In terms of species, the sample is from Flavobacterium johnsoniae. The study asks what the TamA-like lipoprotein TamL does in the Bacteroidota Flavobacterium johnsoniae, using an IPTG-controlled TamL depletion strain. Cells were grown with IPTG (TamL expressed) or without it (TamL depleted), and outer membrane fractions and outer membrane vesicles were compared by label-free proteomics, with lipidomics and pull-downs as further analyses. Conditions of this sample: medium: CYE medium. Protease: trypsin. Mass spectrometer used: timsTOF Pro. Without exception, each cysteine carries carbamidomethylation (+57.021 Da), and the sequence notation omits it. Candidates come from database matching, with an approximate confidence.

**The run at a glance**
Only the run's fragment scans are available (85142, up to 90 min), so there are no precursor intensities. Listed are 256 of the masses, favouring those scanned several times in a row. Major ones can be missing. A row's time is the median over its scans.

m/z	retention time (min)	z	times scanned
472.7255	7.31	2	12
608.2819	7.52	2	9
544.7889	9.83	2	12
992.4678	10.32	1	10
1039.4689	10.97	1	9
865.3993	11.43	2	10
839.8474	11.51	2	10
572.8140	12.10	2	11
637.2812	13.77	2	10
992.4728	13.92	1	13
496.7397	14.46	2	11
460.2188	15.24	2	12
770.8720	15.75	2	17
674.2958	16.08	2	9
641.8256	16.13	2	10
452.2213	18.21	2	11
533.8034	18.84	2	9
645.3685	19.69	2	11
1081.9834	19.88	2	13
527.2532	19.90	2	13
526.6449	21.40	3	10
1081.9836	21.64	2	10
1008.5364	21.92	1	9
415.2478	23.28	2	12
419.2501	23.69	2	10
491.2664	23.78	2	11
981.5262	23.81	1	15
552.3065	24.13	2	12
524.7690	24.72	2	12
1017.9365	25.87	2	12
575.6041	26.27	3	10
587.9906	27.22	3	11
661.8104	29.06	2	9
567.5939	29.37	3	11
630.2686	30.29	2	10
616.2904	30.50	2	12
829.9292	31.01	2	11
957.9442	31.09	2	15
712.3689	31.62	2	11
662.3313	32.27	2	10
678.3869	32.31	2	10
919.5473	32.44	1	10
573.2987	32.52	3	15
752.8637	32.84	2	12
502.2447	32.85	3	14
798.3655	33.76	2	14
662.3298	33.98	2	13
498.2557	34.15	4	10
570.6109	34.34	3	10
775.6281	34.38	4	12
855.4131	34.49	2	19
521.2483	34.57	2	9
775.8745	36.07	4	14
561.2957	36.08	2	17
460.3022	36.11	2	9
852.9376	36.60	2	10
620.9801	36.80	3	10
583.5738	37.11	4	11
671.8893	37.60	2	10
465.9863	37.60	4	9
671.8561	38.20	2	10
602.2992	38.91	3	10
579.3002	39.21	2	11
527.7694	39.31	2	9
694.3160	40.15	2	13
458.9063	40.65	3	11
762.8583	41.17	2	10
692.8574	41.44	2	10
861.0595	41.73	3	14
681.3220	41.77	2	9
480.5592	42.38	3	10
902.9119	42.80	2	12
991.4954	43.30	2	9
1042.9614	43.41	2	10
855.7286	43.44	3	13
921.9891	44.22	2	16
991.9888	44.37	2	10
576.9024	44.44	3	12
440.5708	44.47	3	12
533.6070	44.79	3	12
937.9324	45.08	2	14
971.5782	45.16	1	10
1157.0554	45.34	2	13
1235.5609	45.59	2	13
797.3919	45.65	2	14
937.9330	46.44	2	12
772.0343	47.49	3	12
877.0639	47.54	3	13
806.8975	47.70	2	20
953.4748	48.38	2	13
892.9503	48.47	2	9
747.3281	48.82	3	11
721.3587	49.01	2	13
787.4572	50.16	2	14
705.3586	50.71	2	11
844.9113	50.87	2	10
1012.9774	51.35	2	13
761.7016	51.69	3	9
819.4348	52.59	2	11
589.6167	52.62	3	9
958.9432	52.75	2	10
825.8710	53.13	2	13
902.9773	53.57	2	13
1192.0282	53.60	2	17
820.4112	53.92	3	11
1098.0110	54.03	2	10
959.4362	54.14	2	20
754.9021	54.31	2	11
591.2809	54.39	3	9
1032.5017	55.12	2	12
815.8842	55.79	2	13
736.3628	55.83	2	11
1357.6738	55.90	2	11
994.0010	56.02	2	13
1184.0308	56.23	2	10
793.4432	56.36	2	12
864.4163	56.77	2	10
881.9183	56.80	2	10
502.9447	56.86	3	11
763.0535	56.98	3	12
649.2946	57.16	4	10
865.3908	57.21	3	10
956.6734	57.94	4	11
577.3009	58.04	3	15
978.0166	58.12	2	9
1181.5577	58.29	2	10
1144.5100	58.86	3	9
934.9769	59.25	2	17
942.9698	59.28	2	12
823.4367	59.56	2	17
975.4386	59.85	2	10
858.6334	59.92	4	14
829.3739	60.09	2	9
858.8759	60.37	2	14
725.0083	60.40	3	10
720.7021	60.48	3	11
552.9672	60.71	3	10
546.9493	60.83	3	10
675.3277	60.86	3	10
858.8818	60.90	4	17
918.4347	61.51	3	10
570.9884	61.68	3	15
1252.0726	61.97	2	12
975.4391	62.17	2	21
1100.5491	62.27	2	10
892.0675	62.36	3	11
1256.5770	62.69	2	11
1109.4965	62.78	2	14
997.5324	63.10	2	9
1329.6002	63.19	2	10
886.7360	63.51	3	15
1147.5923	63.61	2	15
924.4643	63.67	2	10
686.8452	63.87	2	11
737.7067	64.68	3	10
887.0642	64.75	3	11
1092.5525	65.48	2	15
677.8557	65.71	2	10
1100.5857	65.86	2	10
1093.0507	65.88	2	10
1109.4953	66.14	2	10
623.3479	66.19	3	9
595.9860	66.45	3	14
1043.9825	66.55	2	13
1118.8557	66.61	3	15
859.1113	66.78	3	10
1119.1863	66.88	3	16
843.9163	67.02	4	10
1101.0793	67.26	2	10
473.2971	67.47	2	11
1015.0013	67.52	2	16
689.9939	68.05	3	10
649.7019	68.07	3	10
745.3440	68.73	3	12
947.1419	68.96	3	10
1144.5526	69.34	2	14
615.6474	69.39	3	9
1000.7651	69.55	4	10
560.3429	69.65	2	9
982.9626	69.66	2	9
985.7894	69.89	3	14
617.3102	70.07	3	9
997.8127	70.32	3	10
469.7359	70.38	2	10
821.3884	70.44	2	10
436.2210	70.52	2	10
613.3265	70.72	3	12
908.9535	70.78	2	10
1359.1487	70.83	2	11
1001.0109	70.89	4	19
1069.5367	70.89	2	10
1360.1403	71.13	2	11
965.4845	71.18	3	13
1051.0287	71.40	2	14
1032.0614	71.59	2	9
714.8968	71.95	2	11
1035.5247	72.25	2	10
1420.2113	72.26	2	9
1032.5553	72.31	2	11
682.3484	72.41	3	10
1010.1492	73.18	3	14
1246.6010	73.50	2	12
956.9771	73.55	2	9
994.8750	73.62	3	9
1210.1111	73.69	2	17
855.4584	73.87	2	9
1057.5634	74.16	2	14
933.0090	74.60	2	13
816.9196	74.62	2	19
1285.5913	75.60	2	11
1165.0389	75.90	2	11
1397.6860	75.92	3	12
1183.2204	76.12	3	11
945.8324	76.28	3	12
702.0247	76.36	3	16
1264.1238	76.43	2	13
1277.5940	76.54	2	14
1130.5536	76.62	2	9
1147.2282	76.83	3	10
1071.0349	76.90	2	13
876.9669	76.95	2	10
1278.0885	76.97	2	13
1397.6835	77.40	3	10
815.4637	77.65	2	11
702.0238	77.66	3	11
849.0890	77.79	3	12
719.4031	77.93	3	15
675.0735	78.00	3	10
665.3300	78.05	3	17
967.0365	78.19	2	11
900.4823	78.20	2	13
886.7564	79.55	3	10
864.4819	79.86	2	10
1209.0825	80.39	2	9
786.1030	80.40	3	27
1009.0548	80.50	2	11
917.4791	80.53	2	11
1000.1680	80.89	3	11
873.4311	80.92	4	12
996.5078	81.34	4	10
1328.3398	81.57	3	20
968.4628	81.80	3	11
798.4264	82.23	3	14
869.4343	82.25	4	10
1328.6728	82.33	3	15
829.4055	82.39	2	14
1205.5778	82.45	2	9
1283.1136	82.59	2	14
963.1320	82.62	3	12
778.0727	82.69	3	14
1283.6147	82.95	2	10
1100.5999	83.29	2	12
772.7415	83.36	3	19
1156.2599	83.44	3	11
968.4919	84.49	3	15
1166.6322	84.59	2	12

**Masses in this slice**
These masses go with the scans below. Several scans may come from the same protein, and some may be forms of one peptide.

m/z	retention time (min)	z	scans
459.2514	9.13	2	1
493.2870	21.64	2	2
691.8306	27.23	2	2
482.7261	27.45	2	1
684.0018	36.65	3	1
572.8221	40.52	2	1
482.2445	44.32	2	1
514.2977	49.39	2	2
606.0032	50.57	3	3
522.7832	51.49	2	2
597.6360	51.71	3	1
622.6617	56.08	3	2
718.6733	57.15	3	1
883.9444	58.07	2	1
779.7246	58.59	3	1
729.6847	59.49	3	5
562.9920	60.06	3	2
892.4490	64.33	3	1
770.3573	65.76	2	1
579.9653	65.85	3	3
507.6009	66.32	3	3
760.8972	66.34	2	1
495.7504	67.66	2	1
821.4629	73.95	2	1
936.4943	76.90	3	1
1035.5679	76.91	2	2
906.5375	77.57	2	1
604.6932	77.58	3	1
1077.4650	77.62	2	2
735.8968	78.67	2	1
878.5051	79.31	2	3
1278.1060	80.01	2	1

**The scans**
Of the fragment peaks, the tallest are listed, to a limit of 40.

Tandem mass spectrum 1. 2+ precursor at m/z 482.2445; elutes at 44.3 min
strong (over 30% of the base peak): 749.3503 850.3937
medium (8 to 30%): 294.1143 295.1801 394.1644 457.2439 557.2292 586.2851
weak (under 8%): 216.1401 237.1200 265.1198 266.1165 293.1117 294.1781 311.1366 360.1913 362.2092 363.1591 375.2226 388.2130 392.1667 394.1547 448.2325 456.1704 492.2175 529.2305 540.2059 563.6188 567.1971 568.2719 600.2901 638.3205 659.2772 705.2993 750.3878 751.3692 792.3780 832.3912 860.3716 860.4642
Best hit: ITYEYFK, probability 99%
From: UDP-glucuronate decarboxylase (Fjoh_1037, A5FL45)
Labelled peaks: y2 294.1781 | y3 457.2439 | y4 586.2851 | y5 749.3503 | y6 850.3937 | y4-18 568.2719 | y6-18 832.3912 | b3-18 360.1913 | int. TY 265.1198 | int. YE 293.1117 | int. YF 311.1366

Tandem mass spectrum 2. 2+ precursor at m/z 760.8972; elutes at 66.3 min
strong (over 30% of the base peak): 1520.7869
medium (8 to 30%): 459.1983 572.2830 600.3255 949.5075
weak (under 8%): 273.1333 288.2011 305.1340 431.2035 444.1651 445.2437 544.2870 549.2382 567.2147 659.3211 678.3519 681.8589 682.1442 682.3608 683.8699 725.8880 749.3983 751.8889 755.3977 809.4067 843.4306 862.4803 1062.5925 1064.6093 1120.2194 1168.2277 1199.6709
Best hit: ASYHISLANEFLR, probability 99%
From: RagB/SusD domain protein (Fjoh_1406, A5FK32)
Labelled peaks: y2 288.2011 | y5 678.3519 | y6 749.3983 | y7 862.4803 | y8 949.5075 | y9 1062.5925 | y10 1199.6709 | y10(2+) 600.3255 | y11(2+) 681.8589 | b4 459.1983 | b5 572.2830 | b6 659.3211 | b8 843.4306 | a4 431.2035 | a5 544.2870 | prec-18(2+) 751.8889 | prec 1520.7869 | y11(2+) isotope 682.3608

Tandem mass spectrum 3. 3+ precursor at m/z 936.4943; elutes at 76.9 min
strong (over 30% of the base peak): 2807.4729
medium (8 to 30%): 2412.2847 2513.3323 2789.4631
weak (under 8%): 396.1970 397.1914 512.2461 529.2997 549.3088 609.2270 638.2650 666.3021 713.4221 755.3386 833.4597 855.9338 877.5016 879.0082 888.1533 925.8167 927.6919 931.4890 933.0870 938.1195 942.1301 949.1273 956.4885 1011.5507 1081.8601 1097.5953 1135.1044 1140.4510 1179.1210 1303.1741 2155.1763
Best hit: FFTGSNTNSVISEVKVPVLCVPVDAK, probability 60% or none of these, probability 40%
From: UspA domain protein (Fjoh_2708, A5FGE1), if the peptide is right
Labelled peaks: y5 529.2997 | y10 1097.5953 | y10(2+) 549.3088 | y23 2412.2847 | y24 2513.3323 | b3 396.1970 | b7 755.3386 | b16(2+) 855.9338 | prec 2807.4729

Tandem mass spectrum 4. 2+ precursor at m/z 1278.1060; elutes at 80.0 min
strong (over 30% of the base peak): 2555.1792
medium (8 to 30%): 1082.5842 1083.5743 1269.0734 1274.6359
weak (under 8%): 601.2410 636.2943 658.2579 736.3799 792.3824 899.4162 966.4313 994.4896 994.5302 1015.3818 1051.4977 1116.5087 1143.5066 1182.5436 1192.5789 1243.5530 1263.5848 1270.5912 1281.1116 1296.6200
Best hit: NAVEEDQIDFVIMGTTGVSDWTK, probability 90%
From: UspA domain protein (Fjoh_2708, A5FGE1)
Labelled peaks: y5 636.2943 | y7 792.3824 | y9 994.4896 | y10 1051.4977 | y11 1182.5436 | b6 658.2579 | b8 899.4162 | b10-18 1143.5066 | b11-17 1243.5530 | prec-18(2+) 1269.0734 | prec 2555.1792

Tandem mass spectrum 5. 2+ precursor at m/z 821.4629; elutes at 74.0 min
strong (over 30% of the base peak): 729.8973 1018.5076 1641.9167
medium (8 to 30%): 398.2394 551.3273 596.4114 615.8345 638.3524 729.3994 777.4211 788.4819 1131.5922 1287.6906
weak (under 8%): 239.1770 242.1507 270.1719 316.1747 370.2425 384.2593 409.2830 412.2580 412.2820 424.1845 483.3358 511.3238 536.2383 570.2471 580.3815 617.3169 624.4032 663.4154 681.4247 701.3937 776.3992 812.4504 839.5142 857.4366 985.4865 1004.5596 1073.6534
Best hit: ALGLGVLGWHSYLQK, probability 99%
From: Ribonucleoside-diphosphate reductase, alpha chain (Fjoh_4065, A5FCJ4)
Labelled peaks: y4 551.3273 | y5 638.3524 | y8 1018.5076 | y9 1131.5922 | y10(2+) 615.8345 | y11 1287.6906 | y13(2+) 729.3994 | b3 242.1507 | b5 412.2580 | b6 511.3238 | b7 624.4032 | b8 681.4247 | b10 1004.5596 | y3-18 370.2425 | y14-17(2+) 777.4211 | b8-18 663.4154 | a5 384.2593 | a7 596.4114 | prec-18(2+) 812.4504 | prec 1641.9167 | y13(2+) isotope 729.8973

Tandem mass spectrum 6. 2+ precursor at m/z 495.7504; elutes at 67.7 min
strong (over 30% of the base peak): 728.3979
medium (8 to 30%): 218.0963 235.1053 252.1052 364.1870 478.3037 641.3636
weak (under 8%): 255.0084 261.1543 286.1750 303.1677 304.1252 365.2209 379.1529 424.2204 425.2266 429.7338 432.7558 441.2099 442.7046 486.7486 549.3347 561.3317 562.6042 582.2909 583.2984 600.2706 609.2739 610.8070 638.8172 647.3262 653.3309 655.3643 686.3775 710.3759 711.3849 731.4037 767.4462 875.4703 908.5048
Best hit: DFSYIFAK, probability 99%
From: Pyrrolo-quinoline quinone repeat domain-containing protein (Fjoh_0237, A5FNF3)
Labelled peaks: y3 365.2209 | y4 478.3037 | y5 641.3636 | y6 728.3979 | y7 875.4703 | y6-17 711.3849 | a2 235.1053 | prec-18(2+) 486.7486 | int. SYI 364.1870

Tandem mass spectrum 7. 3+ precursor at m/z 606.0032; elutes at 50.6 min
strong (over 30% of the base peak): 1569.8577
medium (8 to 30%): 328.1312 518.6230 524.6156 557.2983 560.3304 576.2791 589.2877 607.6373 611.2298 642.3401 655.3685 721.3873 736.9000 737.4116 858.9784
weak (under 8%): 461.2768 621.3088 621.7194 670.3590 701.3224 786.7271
Best hit: VFPTQNDKNLVVINSK, probability 90%
From: Pyrrolo-quinoline quinone repeat domain-containing protein (Fjoh_0237, A5FNF3)
Labelled peaks: y4 461.2768 | y5 560.3304 | y13(2+) 736.9000 | y14 1569.8577 | y15(2+) 858.9784

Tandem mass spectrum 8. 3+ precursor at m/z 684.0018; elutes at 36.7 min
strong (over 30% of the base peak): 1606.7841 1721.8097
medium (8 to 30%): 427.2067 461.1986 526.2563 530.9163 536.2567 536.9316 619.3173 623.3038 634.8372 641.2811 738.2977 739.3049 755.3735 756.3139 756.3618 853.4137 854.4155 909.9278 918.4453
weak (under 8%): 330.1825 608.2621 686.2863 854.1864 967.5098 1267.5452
Best hit: NTIDPNEVNSLPHNEAGTK, probability 90%
From: Ribonucleoside-diphosphate reductase, alpha chain (Fjoh_4065, A5FCJ4)
Labelled peaks: y7 756.3618 | y8 853.4137 | y8(2+) 427.2067 | y14(2+) 755.3735 | y15 1606.7841 | y16 1721.8097

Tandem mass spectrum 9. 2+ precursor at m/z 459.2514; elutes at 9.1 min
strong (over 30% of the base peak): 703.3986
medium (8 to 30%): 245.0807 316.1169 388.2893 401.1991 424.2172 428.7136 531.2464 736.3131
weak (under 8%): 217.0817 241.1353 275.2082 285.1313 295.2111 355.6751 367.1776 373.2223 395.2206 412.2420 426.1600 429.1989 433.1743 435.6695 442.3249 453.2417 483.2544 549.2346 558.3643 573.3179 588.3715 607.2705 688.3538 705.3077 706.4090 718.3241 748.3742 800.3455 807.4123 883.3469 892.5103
Best hit: DVDVALASK, probability 90%
From: Rhodanese-related sulfurtransferase (SAMN05444388_102179, A0A1M5IN87)
Labelled peaks: y6 588.3715 | y7 703.3986 | b4 429.1989

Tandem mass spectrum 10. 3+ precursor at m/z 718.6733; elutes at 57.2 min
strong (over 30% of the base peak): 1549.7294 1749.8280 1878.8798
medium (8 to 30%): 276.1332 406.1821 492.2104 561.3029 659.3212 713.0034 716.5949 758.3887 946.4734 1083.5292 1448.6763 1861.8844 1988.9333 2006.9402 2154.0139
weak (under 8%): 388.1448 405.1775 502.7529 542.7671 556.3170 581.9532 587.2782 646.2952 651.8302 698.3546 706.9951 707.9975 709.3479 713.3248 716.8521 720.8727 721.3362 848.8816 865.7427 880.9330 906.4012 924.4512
Best hit: FQESITMAYHTFHGVETR, probability 99%
From: UDP-glucuronate decarboxylase (Fjoh_1037, A5FL45)
Labelled peaks: y5 561.3029 | y6 698.3546 | y8 946.4734 | y9 1083.5292 | y11(2+) 659.3212 | y12 1448.6763 | y13 1549.7294 | y17 2006.9402 | b2 276.1332 | b3 405.1775 | b4 492.2104 | b15 1749.8280 | b16 1878.8798 | y16-17 1861.8844 | y17-18 1988.9333 | b3-17 388.1448 | b5-18 587.2782 | b11-18(2+) 646.2952 | prec-17(3+) 713.0034 | prec 2154.0139

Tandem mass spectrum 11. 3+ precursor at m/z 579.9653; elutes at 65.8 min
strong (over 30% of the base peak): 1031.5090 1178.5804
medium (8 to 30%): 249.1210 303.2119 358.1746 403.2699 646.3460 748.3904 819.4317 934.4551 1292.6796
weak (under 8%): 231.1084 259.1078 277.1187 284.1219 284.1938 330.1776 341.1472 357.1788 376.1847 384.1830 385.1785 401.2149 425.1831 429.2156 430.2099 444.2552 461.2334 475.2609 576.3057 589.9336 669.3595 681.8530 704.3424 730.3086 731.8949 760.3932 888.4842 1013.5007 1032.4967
Best hit: EFVALFPDATATGDKR, probability 99%
From: RagB/SusD domain protein (Fjoh_1406, A5FK32)
Labelled peaks: y2 303.2119 | y4 475.2609 | y5 576.3057 | y7 748.3904 | y8 819.4317 | y9 934.4551 | y10 1031.5090 | y11 1178.5804 | y12(2+) 646.3460 | y13(2+) 681.8530 | b2 277.1187 | b3 376.1847 | y3-17 401.2149 | y10-18 1013.5007 | b2-18 259.1078 | b3-18 358.1746 | b4-18 429.2156 | a2 249.1210 | int. PDA 284.1219 | int. VAL 284.1938

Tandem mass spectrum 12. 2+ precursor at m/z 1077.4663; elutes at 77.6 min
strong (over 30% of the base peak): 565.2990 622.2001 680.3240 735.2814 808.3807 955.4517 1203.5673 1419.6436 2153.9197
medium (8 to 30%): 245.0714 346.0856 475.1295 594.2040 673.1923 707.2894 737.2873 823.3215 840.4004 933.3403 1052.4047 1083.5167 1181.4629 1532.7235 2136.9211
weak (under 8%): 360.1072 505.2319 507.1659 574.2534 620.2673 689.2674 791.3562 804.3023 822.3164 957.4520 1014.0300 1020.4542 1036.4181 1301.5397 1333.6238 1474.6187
Best hit: DDDEFLSETFFQDPASYK, probability 99%
From: RagB/SusD domain protein (Fjoh_1406, A5FK32)
Labelled peaks: y5 565.2990 | y6 680.3240 | y7 808.3807 | y8 955.4517 | y10 1203.5673 | y12 1419.6436 | y13 1532.7235 | y14(2+) 840.4004 | b3 346.0856 | b4 475.1295 | b5 622.2001 | b6 735.2814 | b7 822.3164 | b9 1052.4047 | y7-17 791.3562 | b7-18 804.3023 | b8-18 933.3403 | b10-18 1181.4629 | a5 594.2040 | a6 707.2894 | prec 2153.9197 | int. DEFL 505.2319

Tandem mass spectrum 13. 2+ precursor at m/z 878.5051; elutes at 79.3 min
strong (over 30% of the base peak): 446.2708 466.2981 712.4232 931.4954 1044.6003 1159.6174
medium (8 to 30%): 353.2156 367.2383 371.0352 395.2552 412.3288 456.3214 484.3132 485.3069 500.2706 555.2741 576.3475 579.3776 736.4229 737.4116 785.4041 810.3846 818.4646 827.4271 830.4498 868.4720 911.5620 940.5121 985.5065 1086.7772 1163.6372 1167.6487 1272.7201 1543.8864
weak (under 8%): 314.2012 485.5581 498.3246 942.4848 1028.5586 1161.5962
Best hit: VIASLIDLNTGNVLWK, probability 90%
From: Pyrrolo-quinoline quinone repeat domain-containing protein (Fjoh_0237, A5FNF3)
Labelled peaks: y3 446.2708 | y8 931.4954 | y9 1044.6003 | y10 1159.6174 | y11 1272.7201 | b5 484.3132 | b7 712.4232 | b4-18 353.2156 | b5-18 466.2981 | b6-18 579.3776 | a5 456.3214

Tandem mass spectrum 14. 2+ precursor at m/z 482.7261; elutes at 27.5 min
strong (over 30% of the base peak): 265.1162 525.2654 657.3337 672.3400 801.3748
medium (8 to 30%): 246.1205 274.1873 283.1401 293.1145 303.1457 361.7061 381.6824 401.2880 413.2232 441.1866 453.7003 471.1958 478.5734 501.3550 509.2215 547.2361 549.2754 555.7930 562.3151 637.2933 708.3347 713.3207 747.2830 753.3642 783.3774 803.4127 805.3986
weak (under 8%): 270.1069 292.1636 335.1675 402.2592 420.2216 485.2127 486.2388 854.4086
Best hit: YEFSQYK, probability 95%
From: Hypothetical lipoprotein (Fjoh_0069, A5FNV5)
Labelled peaks: y4 525.2654 | y5 672.3400 | y6 801.3748 | b2 293.1145 | y2-18 292.1636 | y3-18 420.2216 | y6-18 783.3774 | a2 265.1162

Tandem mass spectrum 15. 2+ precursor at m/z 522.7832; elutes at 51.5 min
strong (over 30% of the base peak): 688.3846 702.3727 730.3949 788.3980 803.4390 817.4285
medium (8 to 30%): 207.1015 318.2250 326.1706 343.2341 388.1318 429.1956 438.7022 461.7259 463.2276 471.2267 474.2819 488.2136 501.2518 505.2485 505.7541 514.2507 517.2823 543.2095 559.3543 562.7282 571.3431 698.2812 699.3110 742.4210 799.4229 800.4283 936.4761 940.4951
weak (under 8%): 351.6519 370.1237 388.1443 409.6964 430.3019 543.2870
Best hit: NLEEEIGIK, probability 99%
From: LysR family transcriptional regulator, hydrogen peroxide-inducible genes activator (SAMN05444388_1125, A0A1M5TQW8)
Labelled peaks: y4 430.3019 | y5 559.3543 | y6 688.3846 | y7 817.4285 | y7-18 799.4229 | int. EEE-18 370.1237 | int. EEE 388.1318 | int. EEIG 429.1956

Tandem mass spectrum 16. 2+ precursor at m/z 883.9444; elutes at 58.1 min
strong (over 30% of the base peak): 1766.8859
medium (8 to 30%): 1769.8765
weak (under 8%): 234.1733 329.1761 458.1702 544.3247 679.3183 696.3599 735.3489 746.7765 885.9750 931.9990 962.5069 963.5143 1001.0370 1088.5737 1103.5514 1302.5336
Best hit: LFDTAMDTISQGGVRR, probability 60% or none of these, probability 40%
From: Ribonucleoside-diphosphate reductase, alpha chain (Fjoh_4065, A5FCJ4), if the peptide is right
Labelled peaks: y5 544.3247 | y10 1088.5737 | y13(2+) 696.3599 | b6 679.3183 | prec 1766.8859

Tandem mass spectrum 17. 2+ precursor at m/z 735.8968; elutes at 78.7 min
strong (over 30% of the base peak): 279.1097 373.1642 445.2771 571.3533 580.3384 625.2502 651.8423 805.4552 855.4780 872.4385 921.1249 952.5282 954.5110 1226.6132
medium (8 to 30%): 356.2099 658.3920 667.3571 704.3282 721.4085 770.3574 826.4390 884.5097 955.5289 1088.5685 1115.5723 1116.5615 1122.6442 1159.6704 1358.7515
Best hit: ILEYFFSPVSIR, probability 90%
From: Protein involved in gliding motility RemC (SAMN05444388_103199, A0A1M5KSX6)
Labelled peaks: y5 571.3533 | y6 658.3920 | y7 805.4552 | y8 952.5282 | y9 1115.5723 | y10-18 1226.6132

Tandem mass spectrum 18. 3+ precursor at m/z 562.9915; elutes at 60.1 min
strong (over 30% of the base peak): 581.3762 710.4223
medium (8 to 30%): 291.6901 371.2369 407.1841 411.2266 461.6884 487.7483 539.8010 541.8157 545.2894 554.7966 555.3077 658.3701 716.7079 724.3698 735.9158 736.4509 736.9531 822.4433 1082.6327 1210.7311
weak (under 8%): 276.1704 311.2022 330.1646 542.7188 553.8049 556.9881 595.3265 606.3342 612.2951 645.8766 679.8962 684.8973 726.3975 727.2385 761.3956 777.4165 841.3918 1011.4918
Best hit: SELFKPFKEPIPVR, probability 90%
From: LysR family transcriptional regulator, hydrogen peroxide-inducible genes activator (SAMN05444388_1125, A0A1M5TQW8)
Labelled peaks: y3 371.2369 | y5 581.3762 | y6 710.4223 | y9 1082.6327 | y9(2+) 541.8157 | y10 1210.7311 | b3 330.1646 | b9(2+) 553.8049 | b9-17(2+) 545.2894 | prec-18(3+) 556.9881 | int. FK 276.1704

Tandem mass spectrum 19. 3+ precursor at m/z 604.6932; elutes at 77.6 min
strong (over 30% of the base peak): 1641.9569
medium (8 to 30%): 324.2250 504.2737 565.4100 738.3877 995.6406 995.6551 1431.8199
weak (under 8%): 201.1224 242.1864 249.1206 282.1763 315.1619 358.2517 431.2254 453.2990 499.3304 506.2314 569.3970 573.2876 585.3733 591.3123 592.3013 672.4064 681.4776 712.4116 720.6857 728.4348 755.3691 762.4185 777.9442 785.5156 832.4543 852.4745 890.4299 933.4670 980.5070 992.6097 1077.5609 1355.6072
Best hit: AVPLLLKPELFSSLER, probability 90%
From: RagB/SusD domain protein (Fjoh_3944, A5FCW3)
Labelled peaks: y4 504.2737 | y5 591.3123 | y6 738.3877 | y8 980.5070 | y9 1077.5609 | y12 1431.8199 | y14 1641.9569 | int. SL 201.1224 | int. LK 242.1864 | int. PLLLK 565.4100

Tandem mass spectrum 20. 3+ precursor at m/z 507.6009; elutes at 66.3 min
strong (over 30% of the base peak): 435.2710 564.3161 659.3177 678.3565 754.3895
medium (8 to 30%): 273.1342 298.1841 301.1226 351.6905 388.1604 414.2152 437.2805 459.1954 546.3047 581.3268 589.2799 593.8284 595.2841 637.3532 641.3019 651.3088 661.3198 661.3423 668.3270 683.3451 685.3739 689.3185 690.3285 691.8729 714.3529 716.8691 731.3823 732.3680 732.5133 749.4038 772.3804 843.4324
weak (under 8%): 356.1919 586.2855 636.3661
The same neutral mass as scan 2, at another charge and at about the same time. Shared peaks include scan 2's b4, b6, b8, y5 and y6.
Best hit: ASYHISLANEFLR, probability 99%
From: RagB/SusD domain protein (Fjoh_1406, A5FK32)
Labelled peaks: y3 435.2710 | y4 564.3161 | y5 678.3565 | y6 749.4038 | b4 459.1954 | b6 659.3177 | b8 843.4324 | y4-18 546.3047 | y5-17 661.3198 | y6-18 731.3823 | y6-17 732.3680 | y12-17(2+) 716.8691 | b6-18 641.3019 | b7-18 754.3895 | int. SYH 388.1604 | int. YHI 414.2152

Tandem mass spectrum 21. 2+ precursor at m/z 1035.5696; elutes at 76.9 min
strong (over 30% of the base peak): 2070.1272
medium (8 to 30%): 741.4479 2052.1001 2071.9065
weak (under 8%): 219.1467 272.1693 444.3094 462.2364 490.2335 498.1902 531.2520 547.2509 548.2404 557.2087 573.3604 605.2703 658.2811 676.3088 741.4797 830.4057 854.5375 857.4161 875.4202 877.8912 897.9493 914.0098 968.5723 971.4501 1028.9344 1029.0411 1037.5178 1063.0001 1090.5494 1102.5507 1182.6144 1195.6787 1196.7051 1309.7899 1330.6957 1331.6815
Best hit: FVDQGQSLNLNIPAELAIK, probability 90%
From: Ribonucleoside-diphosphate reductase, alpha chain (Fjoh_4065, A5FCJ4)
Labelled peaks: y4 444.3094 | y5 573.3604 | y7 741.4479 | y8 854.5375 | y9 968.5723 | b4 490.2335 | b5 547.2509 | b8 875.4202 | b10 1102.5507 | b6-17 658.2811 | b8-18 857.4161 | b9-18 971.4501 | a2 219.1467 | a4 462.2364 | prec 2070.1272

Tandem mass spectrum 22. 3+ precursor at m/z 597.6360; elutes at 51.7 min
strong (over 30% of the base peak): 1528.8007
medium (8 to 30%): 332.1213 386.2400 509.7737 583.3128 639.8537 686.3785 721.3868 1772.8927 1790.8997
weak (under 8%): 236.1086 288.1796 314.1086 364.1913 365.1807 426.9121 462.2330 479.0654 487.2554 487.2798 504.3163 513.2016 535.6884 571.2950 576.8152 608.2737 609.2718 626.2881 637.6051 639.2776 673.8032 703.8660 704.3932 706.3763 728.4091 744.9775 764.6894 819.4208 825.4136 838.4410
Best hit: DFSYIFAKDEATQKK, probability 99%
From: Pyrrolo-quinoline quinone repeat domain-containing protein (Fjoh_0237, A5FNF3)
Labelled peaks: y4 504.3163 | y5(2+) 288.1796 | y6 704.3932 | y7 819.4208 | y9(2+) 509.7737 | y10(2+) 583.3128 | y11(2+) 639.8537 | y12(2+) 721.3868 | y13 1528.8007 | y14(2+) 838.4410 | b4 513.2016 | b5 626.2881 | y3-17 386.2400 | y4-17 487.2798 | y6-18 686.3785 | b3-18 332.1213 | b5-18 608.2737 | prec 1790.8997 | int. FAKD 462.2330

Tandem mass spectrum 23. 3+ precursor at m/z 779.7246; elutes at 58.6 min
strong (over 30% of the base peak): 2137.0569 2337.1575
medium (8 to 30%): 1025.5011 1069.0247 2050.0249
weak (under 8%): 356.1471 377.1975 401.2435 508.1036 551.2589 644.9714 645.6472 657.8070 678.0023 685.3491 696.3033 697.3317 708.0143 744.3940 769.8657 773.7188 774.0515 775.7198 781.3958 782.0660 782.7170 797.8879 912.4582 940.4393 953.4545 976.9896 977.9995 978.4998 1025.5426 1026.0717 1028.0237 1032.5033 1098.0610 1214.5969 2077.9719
Best hit: SLSPEELAKEEHKDFSSYIK, probability 90%
From: UDP-glucuronate decarboxylase (Fjoh_1037, A5FL45)
Labelled peaks: y6 744.3940 | y15(2+) 912.4582 | y16(2+) 976.9896 | y17 2050.0249 | y17(2+) 1025.5011 | y18 2137.0569 | y18(2+) 1069.0247 | b18 2077.9719 | prec-18(3+) 773.7188 | prec-17(3+) 774.0515 | prec 2337.1575 | int. PEE 356.1471

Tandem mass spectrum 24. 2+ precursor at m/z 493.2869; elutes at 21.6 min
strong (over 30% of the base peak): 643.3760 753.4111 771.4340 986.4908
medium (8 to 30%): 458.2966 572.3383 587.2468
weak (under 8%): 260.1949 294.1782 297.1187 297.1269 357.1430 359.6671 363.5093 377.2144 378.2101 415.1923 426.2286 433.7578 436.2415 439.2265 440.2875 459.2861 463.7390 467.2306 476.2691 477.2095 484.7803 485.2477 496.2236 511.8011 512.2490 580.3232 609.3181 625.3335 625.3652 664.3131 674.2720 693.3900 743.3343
Best hit: TIQANPTLK, probability 99%
From: RagB/SusD domain protein (Fjoh_1406, A5FK32)
Labelled peaks: y2 260.1949 | y4 458.2966 | y5 572.3383 | y6 643.3760 | y7 771.4340 | b6 625.3335 | y4-18 440.2875 | y6-18 625.3652 | y7-18(2+) 377.2144 | y8-18(2+) 433.7578

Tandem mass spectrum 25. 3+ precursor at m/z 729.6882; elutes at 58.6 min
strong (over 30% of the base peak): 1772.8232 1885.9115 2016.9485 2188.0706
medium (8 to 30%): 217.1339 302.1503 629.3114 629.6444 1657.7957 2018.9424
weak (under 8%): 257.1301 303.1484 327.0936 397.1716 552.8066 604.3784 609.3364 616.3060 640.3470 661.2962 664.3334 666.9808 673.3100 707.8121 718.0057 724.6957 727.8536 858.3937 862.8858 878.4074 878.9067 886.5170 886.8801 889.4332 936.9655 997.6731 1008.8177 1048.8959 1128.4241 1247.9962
Best hit: not identified

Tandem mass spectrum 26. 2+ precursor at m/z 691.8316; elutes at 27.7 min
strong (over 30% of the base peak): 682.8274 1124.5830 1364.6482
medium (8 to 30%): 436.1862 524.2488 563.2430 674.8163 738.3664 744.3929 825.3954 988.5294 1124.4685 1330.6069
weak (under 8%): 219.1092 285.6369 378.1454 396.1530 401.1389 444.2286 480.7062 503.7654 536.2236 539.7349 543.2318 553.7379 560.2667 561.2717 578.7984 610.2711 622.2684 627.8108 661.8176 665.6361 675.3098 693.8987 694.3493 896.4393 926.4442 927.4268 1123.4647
Best hit: EEHKDFSSYIK, probability 99%
From: UDP-glucuronate decarboxylase (Fjoh_1037, A5FL45)
Labelled peaks: y6 744.3929 | y9 1124.5830 | b3 396.1530 | b4 524.2488 | b8(2+) 480.7062 | b9 1123.4647 | b3-18 378.1454 | b10-17(2+) 610.2711 | prec-18(2+) 682.8274

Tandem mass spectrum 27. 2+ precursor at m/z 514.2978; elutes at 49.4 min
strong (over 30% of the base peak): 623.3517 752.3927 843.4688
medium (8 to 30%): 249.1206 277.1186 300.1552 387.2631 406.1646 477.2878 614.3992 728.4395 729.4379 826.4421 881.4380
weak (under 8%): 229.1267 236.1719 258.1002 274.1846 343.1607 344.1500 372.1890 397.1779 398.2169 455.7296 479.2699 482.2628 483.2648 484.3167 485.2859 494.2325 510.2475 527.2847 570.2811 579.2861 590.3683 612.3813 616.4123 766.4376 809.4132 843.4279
Best hit: AIDNLNIVR, probability 99%
From: RagB/SusD domain protein (Fjoh_3944, A5FCW3)
Labelled peaks: y2 274.1846 | y5 614.3992 | y6 728.4395 | y7 843.4688 | b3 300.1552 | b5 527.2847 | y7-17 826.4421 | int. IDN 343.1607

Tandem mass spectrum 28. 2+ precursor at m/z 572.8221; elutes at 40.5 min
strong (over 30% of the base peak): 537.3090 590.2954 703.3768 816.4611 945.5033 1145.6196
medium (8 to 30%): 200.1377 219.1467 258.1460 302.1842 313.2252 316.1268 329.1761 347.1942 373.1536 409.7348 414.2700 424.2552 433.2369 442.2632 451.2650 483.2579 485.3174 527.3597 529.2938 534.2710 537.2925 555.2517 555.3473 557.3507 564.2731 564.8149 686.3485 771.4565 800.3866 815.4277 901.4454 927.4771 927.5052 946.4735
Best hit: AKELLGWEAK, probability 99%
From: UDP-glucuronate decarboxylase (Fjoh_1037, A5FL45)
Labelled peaks: y3 347.1942 | y5 590.2954 | y6 703.3768 | y7 816.4611 | y8 945.5033 | y9(2+) 537.3090 | b2 200.1377 | b3 329.1761 | b4 442.2632 | b5 555.3473 | b8 927.5052 | y6-17 686.3485 | b4-18 424.2552 | a4 414.2700 | int. KE 258.1460 | int. WE 316.1268 | int. GWE 373.1536

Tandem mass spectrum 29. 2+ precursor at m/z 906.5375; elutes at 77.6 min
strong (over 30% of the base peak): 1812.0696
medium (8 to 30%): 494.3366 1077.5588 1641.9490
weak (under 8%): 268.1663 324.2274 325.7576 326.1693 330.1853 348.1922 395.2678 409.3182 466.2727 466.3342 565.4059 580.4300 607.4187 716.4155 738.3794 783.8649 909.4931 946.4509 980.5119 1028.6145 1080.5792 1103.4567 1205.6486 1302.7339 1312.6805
The same neutral mass as scan 19, at another charge and at about the same time. Recurring here: scan 19's y6, y8, y9 and y14.
Best hit: AVPLLLKPELFSSLER, probability 99%
From: RagB/SusD domain protein (Fjoh_3944, A5FCW3)
Labelled peaks: y6 738.3794 | y8 980.5119 | y9 1077.5588 | y10 1205.6486 | y12(2+) 716.4155 | y14 1641.9490 | b3 268.1663 | b5 494.3366 | b6 607.4187 | prec 1812.0696 | int. PLL 324.2274 | int. LFS 348.1922 | int. PLLLK 565.4059

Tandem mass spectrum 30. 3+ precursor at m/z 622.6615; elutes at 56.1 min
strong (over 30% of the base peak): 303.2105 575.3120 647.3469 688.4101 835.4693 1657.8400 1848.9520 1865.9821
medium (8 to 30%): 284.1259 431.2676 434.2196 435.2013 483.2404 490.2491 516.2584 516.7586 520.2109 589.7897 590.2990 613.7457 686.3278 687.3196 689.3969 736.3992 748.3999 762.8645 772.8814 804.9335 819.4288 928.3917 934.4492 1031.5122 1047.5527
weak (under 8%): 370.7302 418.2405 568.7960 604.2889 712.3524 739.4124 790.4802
Relative to scan 11, this peptide measures about 128.09 Da heavier. The peaks in common include scan 11's y2, y7, y8, y9 and y10.
Best hit: KEFVALFPDATATGDKR, probability 99%
From: RagB/SusD domain protein (Fjoh_1406, A5FK32)
Labelled peaks: y2 303.2105 | y3 418.2405 | y6 647.3469 | y7 748.3999 | y8 819.4288 | y9 934.4492 | y10 1031.5122 | y10(2+) 516.2584 | y11(2+) 589.7897 | y15(2+) 804.9335 | b5 575.3120 | b6 688.4101 | b7 835.4693 | b9 1047.5527 | prec 1865.9821 | int. PDA 284.1259 | int. FVAL 431.2676 | y10(2+) isotope 516.7586

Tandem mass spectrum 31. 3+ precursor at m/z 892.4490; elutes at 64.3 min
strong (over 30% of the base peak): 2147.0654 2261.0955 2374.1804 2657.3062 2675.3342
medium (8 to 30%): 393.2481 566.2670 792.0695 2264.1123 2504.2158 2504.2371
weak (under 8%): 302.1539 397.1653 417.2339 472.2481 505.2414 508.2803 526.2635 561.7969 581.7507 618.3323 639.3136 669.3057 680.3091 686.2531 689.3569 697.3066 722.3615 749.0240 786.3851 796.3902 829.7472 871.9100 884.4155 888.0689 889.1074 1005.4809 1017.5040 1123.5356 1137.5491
Best hit: GIMLNGGSVQHMSQLTQQEKDVFK, probability 90%
From: Ribonucleoside-diphosphate reductase, alpha chain (Fjoh_4065, A5FCJ4)
Labelled peaks: y3 393.2481 | y4 508.2803 | y9(2+) 561.7969 | y10(2+) 618.3323 | y19 2147.0654 | y20 2261.0955 | y21 2374.1804 | y21(3+) 792.0695 | b3 302.1539 | prec 2675.3342 | int. QHM 397.1653

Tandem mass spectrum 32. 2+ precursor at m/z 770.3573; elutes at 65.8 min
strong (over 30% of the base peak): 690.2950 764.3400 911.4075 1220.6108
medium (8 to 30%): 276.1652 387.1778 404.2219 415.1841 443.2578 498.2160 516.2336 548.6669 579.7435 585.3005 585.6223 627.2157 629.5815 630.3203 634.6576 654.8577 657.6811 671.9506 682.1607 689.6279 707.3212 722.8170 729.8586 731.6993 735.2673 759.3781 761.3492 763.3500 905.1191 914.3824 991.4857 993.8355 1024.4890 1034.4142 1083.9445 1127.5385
Best hit: GEDLTIFGDGMQTR, probability 99%
From: UDP-glucuronate decarboxylase (Fjoh_1037, A5FL45)
Labelled peaks: y2 276.1652 | y3 404.2219 | y6 707.3212 | y7 764.3400 | y8 911.4075 | y9 1024.4890 | b4 415.1841 | b5 516.2336 | y6-17 690.2950 | y11-18 1220.6108 | b5-18 498.2160 | prec-18(2+) 761.3492

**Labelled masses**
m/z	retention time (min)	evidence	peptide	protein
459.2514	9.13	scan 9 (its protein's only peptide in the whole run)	DVDVALASK	Rhodanese-related sulfurtransferase (A0A1M5IN87) (rests on one peptide)
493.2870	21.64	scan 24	TIQANPTLK	RagB/SusD domain protein (A5FK32)
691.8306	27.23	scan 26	EEHKDFSSYIK	UDP-glucuronate decarboxylase (A5FL45)
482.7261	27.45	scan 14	YEFSQYK	Hypothetical lipoprotein (A5FNV5)
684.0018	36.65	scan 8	NTIDPNEVNSLPHNEAGTK	Ribonucleoside-diphosphate reductase, alpha chain (A5FCJ4)
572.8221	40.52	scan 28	AKELLGWEAK	UDP-glucuronate decarboxylase (A5FL45)
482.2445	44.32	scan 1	ITYEYFK	UDP-glucuronate decarboxylase (A5FL45)
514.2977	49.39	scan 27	AIDNLNIVR	RagB/SusD domain protein (A5FCW3)
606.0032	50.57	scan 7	VFPTQNDKNLVVINSK	Pyrrolo-quinoline quinone repeat domain-containing protein (A5FNF3)
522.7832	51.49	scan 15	NLEEEIGIK	LysR family transcriptional regulator, hydrogen peroxide-inducible genes activator (A0A1M5TQW8)
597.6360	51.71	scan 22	DFSYIFAKDEATQKK	Pyrrolo-quinoline quinone repeat domain-containing protein (A5FNF3)
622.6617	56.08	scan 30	KEFVALFPDATATGDKR	RagB/SusD domain protein (A5FK32)
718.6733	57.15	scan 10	FQESITMAYHTFHGVETR	UDP-glucuronate decarboxylase (A5FL45)
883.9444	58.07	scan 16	LFDTAMDTISQGGVRR (uncertain)	Ribonucleoside-diphosphate reductase, alpha chain (A5FCJ4), if the peptide is right
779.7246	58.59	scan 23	SLSPEELAKEEHKDFSSYIK	UDP-glucuronate decarboxylase (A5FL45)
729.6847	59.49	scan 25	unlabelled	-
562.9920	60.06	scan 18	SELFKPFKEPIPVR	LysR family transcriptional regulator, hydrogen peroxide-inducible genes activator (A0A1M5TQW8)
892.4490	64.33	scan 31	GIMLNGGSVQHMSQLTQQEKDVFK	Ribonucleoside-diphosphate reductase, alpha chain (A5FCJ4)
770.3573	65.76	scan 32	GEDLTIFGDGMQTR	UDP-glucuronate decarboxylase (A5FL45)
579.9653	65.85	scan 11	EFVALFPDATATGDKR	RagB/SusD domain protein (A5FK32)
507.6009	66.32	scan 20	ASYHISLANEFLR	RagB/SusD domain protein (A5FK32)
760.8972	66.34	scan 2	ASYHISLANEFLR	RagB/SusD domain protein (A5FK32)
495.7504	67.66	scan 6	DFSYIFAK	Pyrrolo-quinoline quinone repeat domain-containing protein (A5FNF3)
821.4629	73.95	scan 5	ALGLGVLGWHSYLQK	Ribonucleoside-diphosphate reductase, alpha chain (A5FCJ4)
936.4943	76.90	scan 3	FFTGSNTNSVISEVKVPVLCVPVDAK (uncertain)	UspA domain protein (A5FGE1), if the peptide is right
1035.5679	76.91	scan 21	FVDQGQSLNLNIPAELAIK	Ribonucleoside-diphosphate reductase, alpha chain (A5FCJ4)
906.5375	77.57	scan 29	AVPLLLKPELFSSLER	RagB/SusD domain protein (A5FCW3)
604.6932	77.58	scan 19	AVPLLLKPELFSSLER	RagB/SusD domain protein (A5FCW3)
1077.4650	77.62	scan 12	DDDEFLSETFFQDPASYK	RagB/SusD domain protein (A5FK32)
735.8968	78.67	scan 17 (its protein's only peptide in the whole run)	ILEYFFSPVSIR	Protein involved in gliding motility RemC (A0A1M5KSX6) (rests on one peptide)
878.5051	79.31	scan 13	VIASLIDLNTGNVLWK	Pyrrolo-quinoline quinone repeat domain-containing protein (A5FNF3)
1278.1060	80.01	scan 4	NAVEEDQIDFVIMGTTGVSDWTK	UspA domain protein (A5FGE1)

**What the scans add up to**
- Scans 1, 10, 23, 26, 28 and 32: 6 peptides of UDP-glucuronate decarboxylase (Fjoh_1037, A5FL45). These scans cover residues 152-169, 199-212, 283-292 and 301-327 of its 327 residues.
- Scans 2, 11, 12, 20, 24 and 30: 5 peptides of RagB/SusD domain protein (Fjoh_1406, A5FK32). These scans cover residues 35-52, 131-143, 348-364 and 521-529 of its 534 residues.
- Scans 5, 8, 21 and 31: 4 peptides of Ribonucleoside-diphosphate reductase, alpha chain (Fjoh_4065, A5FCJ4). These scans cover residues 2-20, 336-350, 463-486 and 506-524 of its 565 residues. Scan 16 may belong here too.
- Scans 6, 7, 13 and 22: 4 peptides of Pyrrolo-quinoline quinone repeat domain-containing protein (Fjoh_0237, A5FNF3). These scans cover residues 157-172, 232-247 and 572-586 of its 635 residues.
- Scans 15 and 18: 2 peptides of LysR family transcriptional regulator, hydrogen peroxide-inducible genes activator (SAMN05444388_1125, A0A1M5TQW8). These scans cover residues 38-46 and 254-267 of its 323 residues.
- Scans 19, 27 and 29: 2 peptides of RagB/SusD domain protein (Fjoh_3944, A5FCW3). These scans cover residues 163-178 and 353-361 of its 451 residues.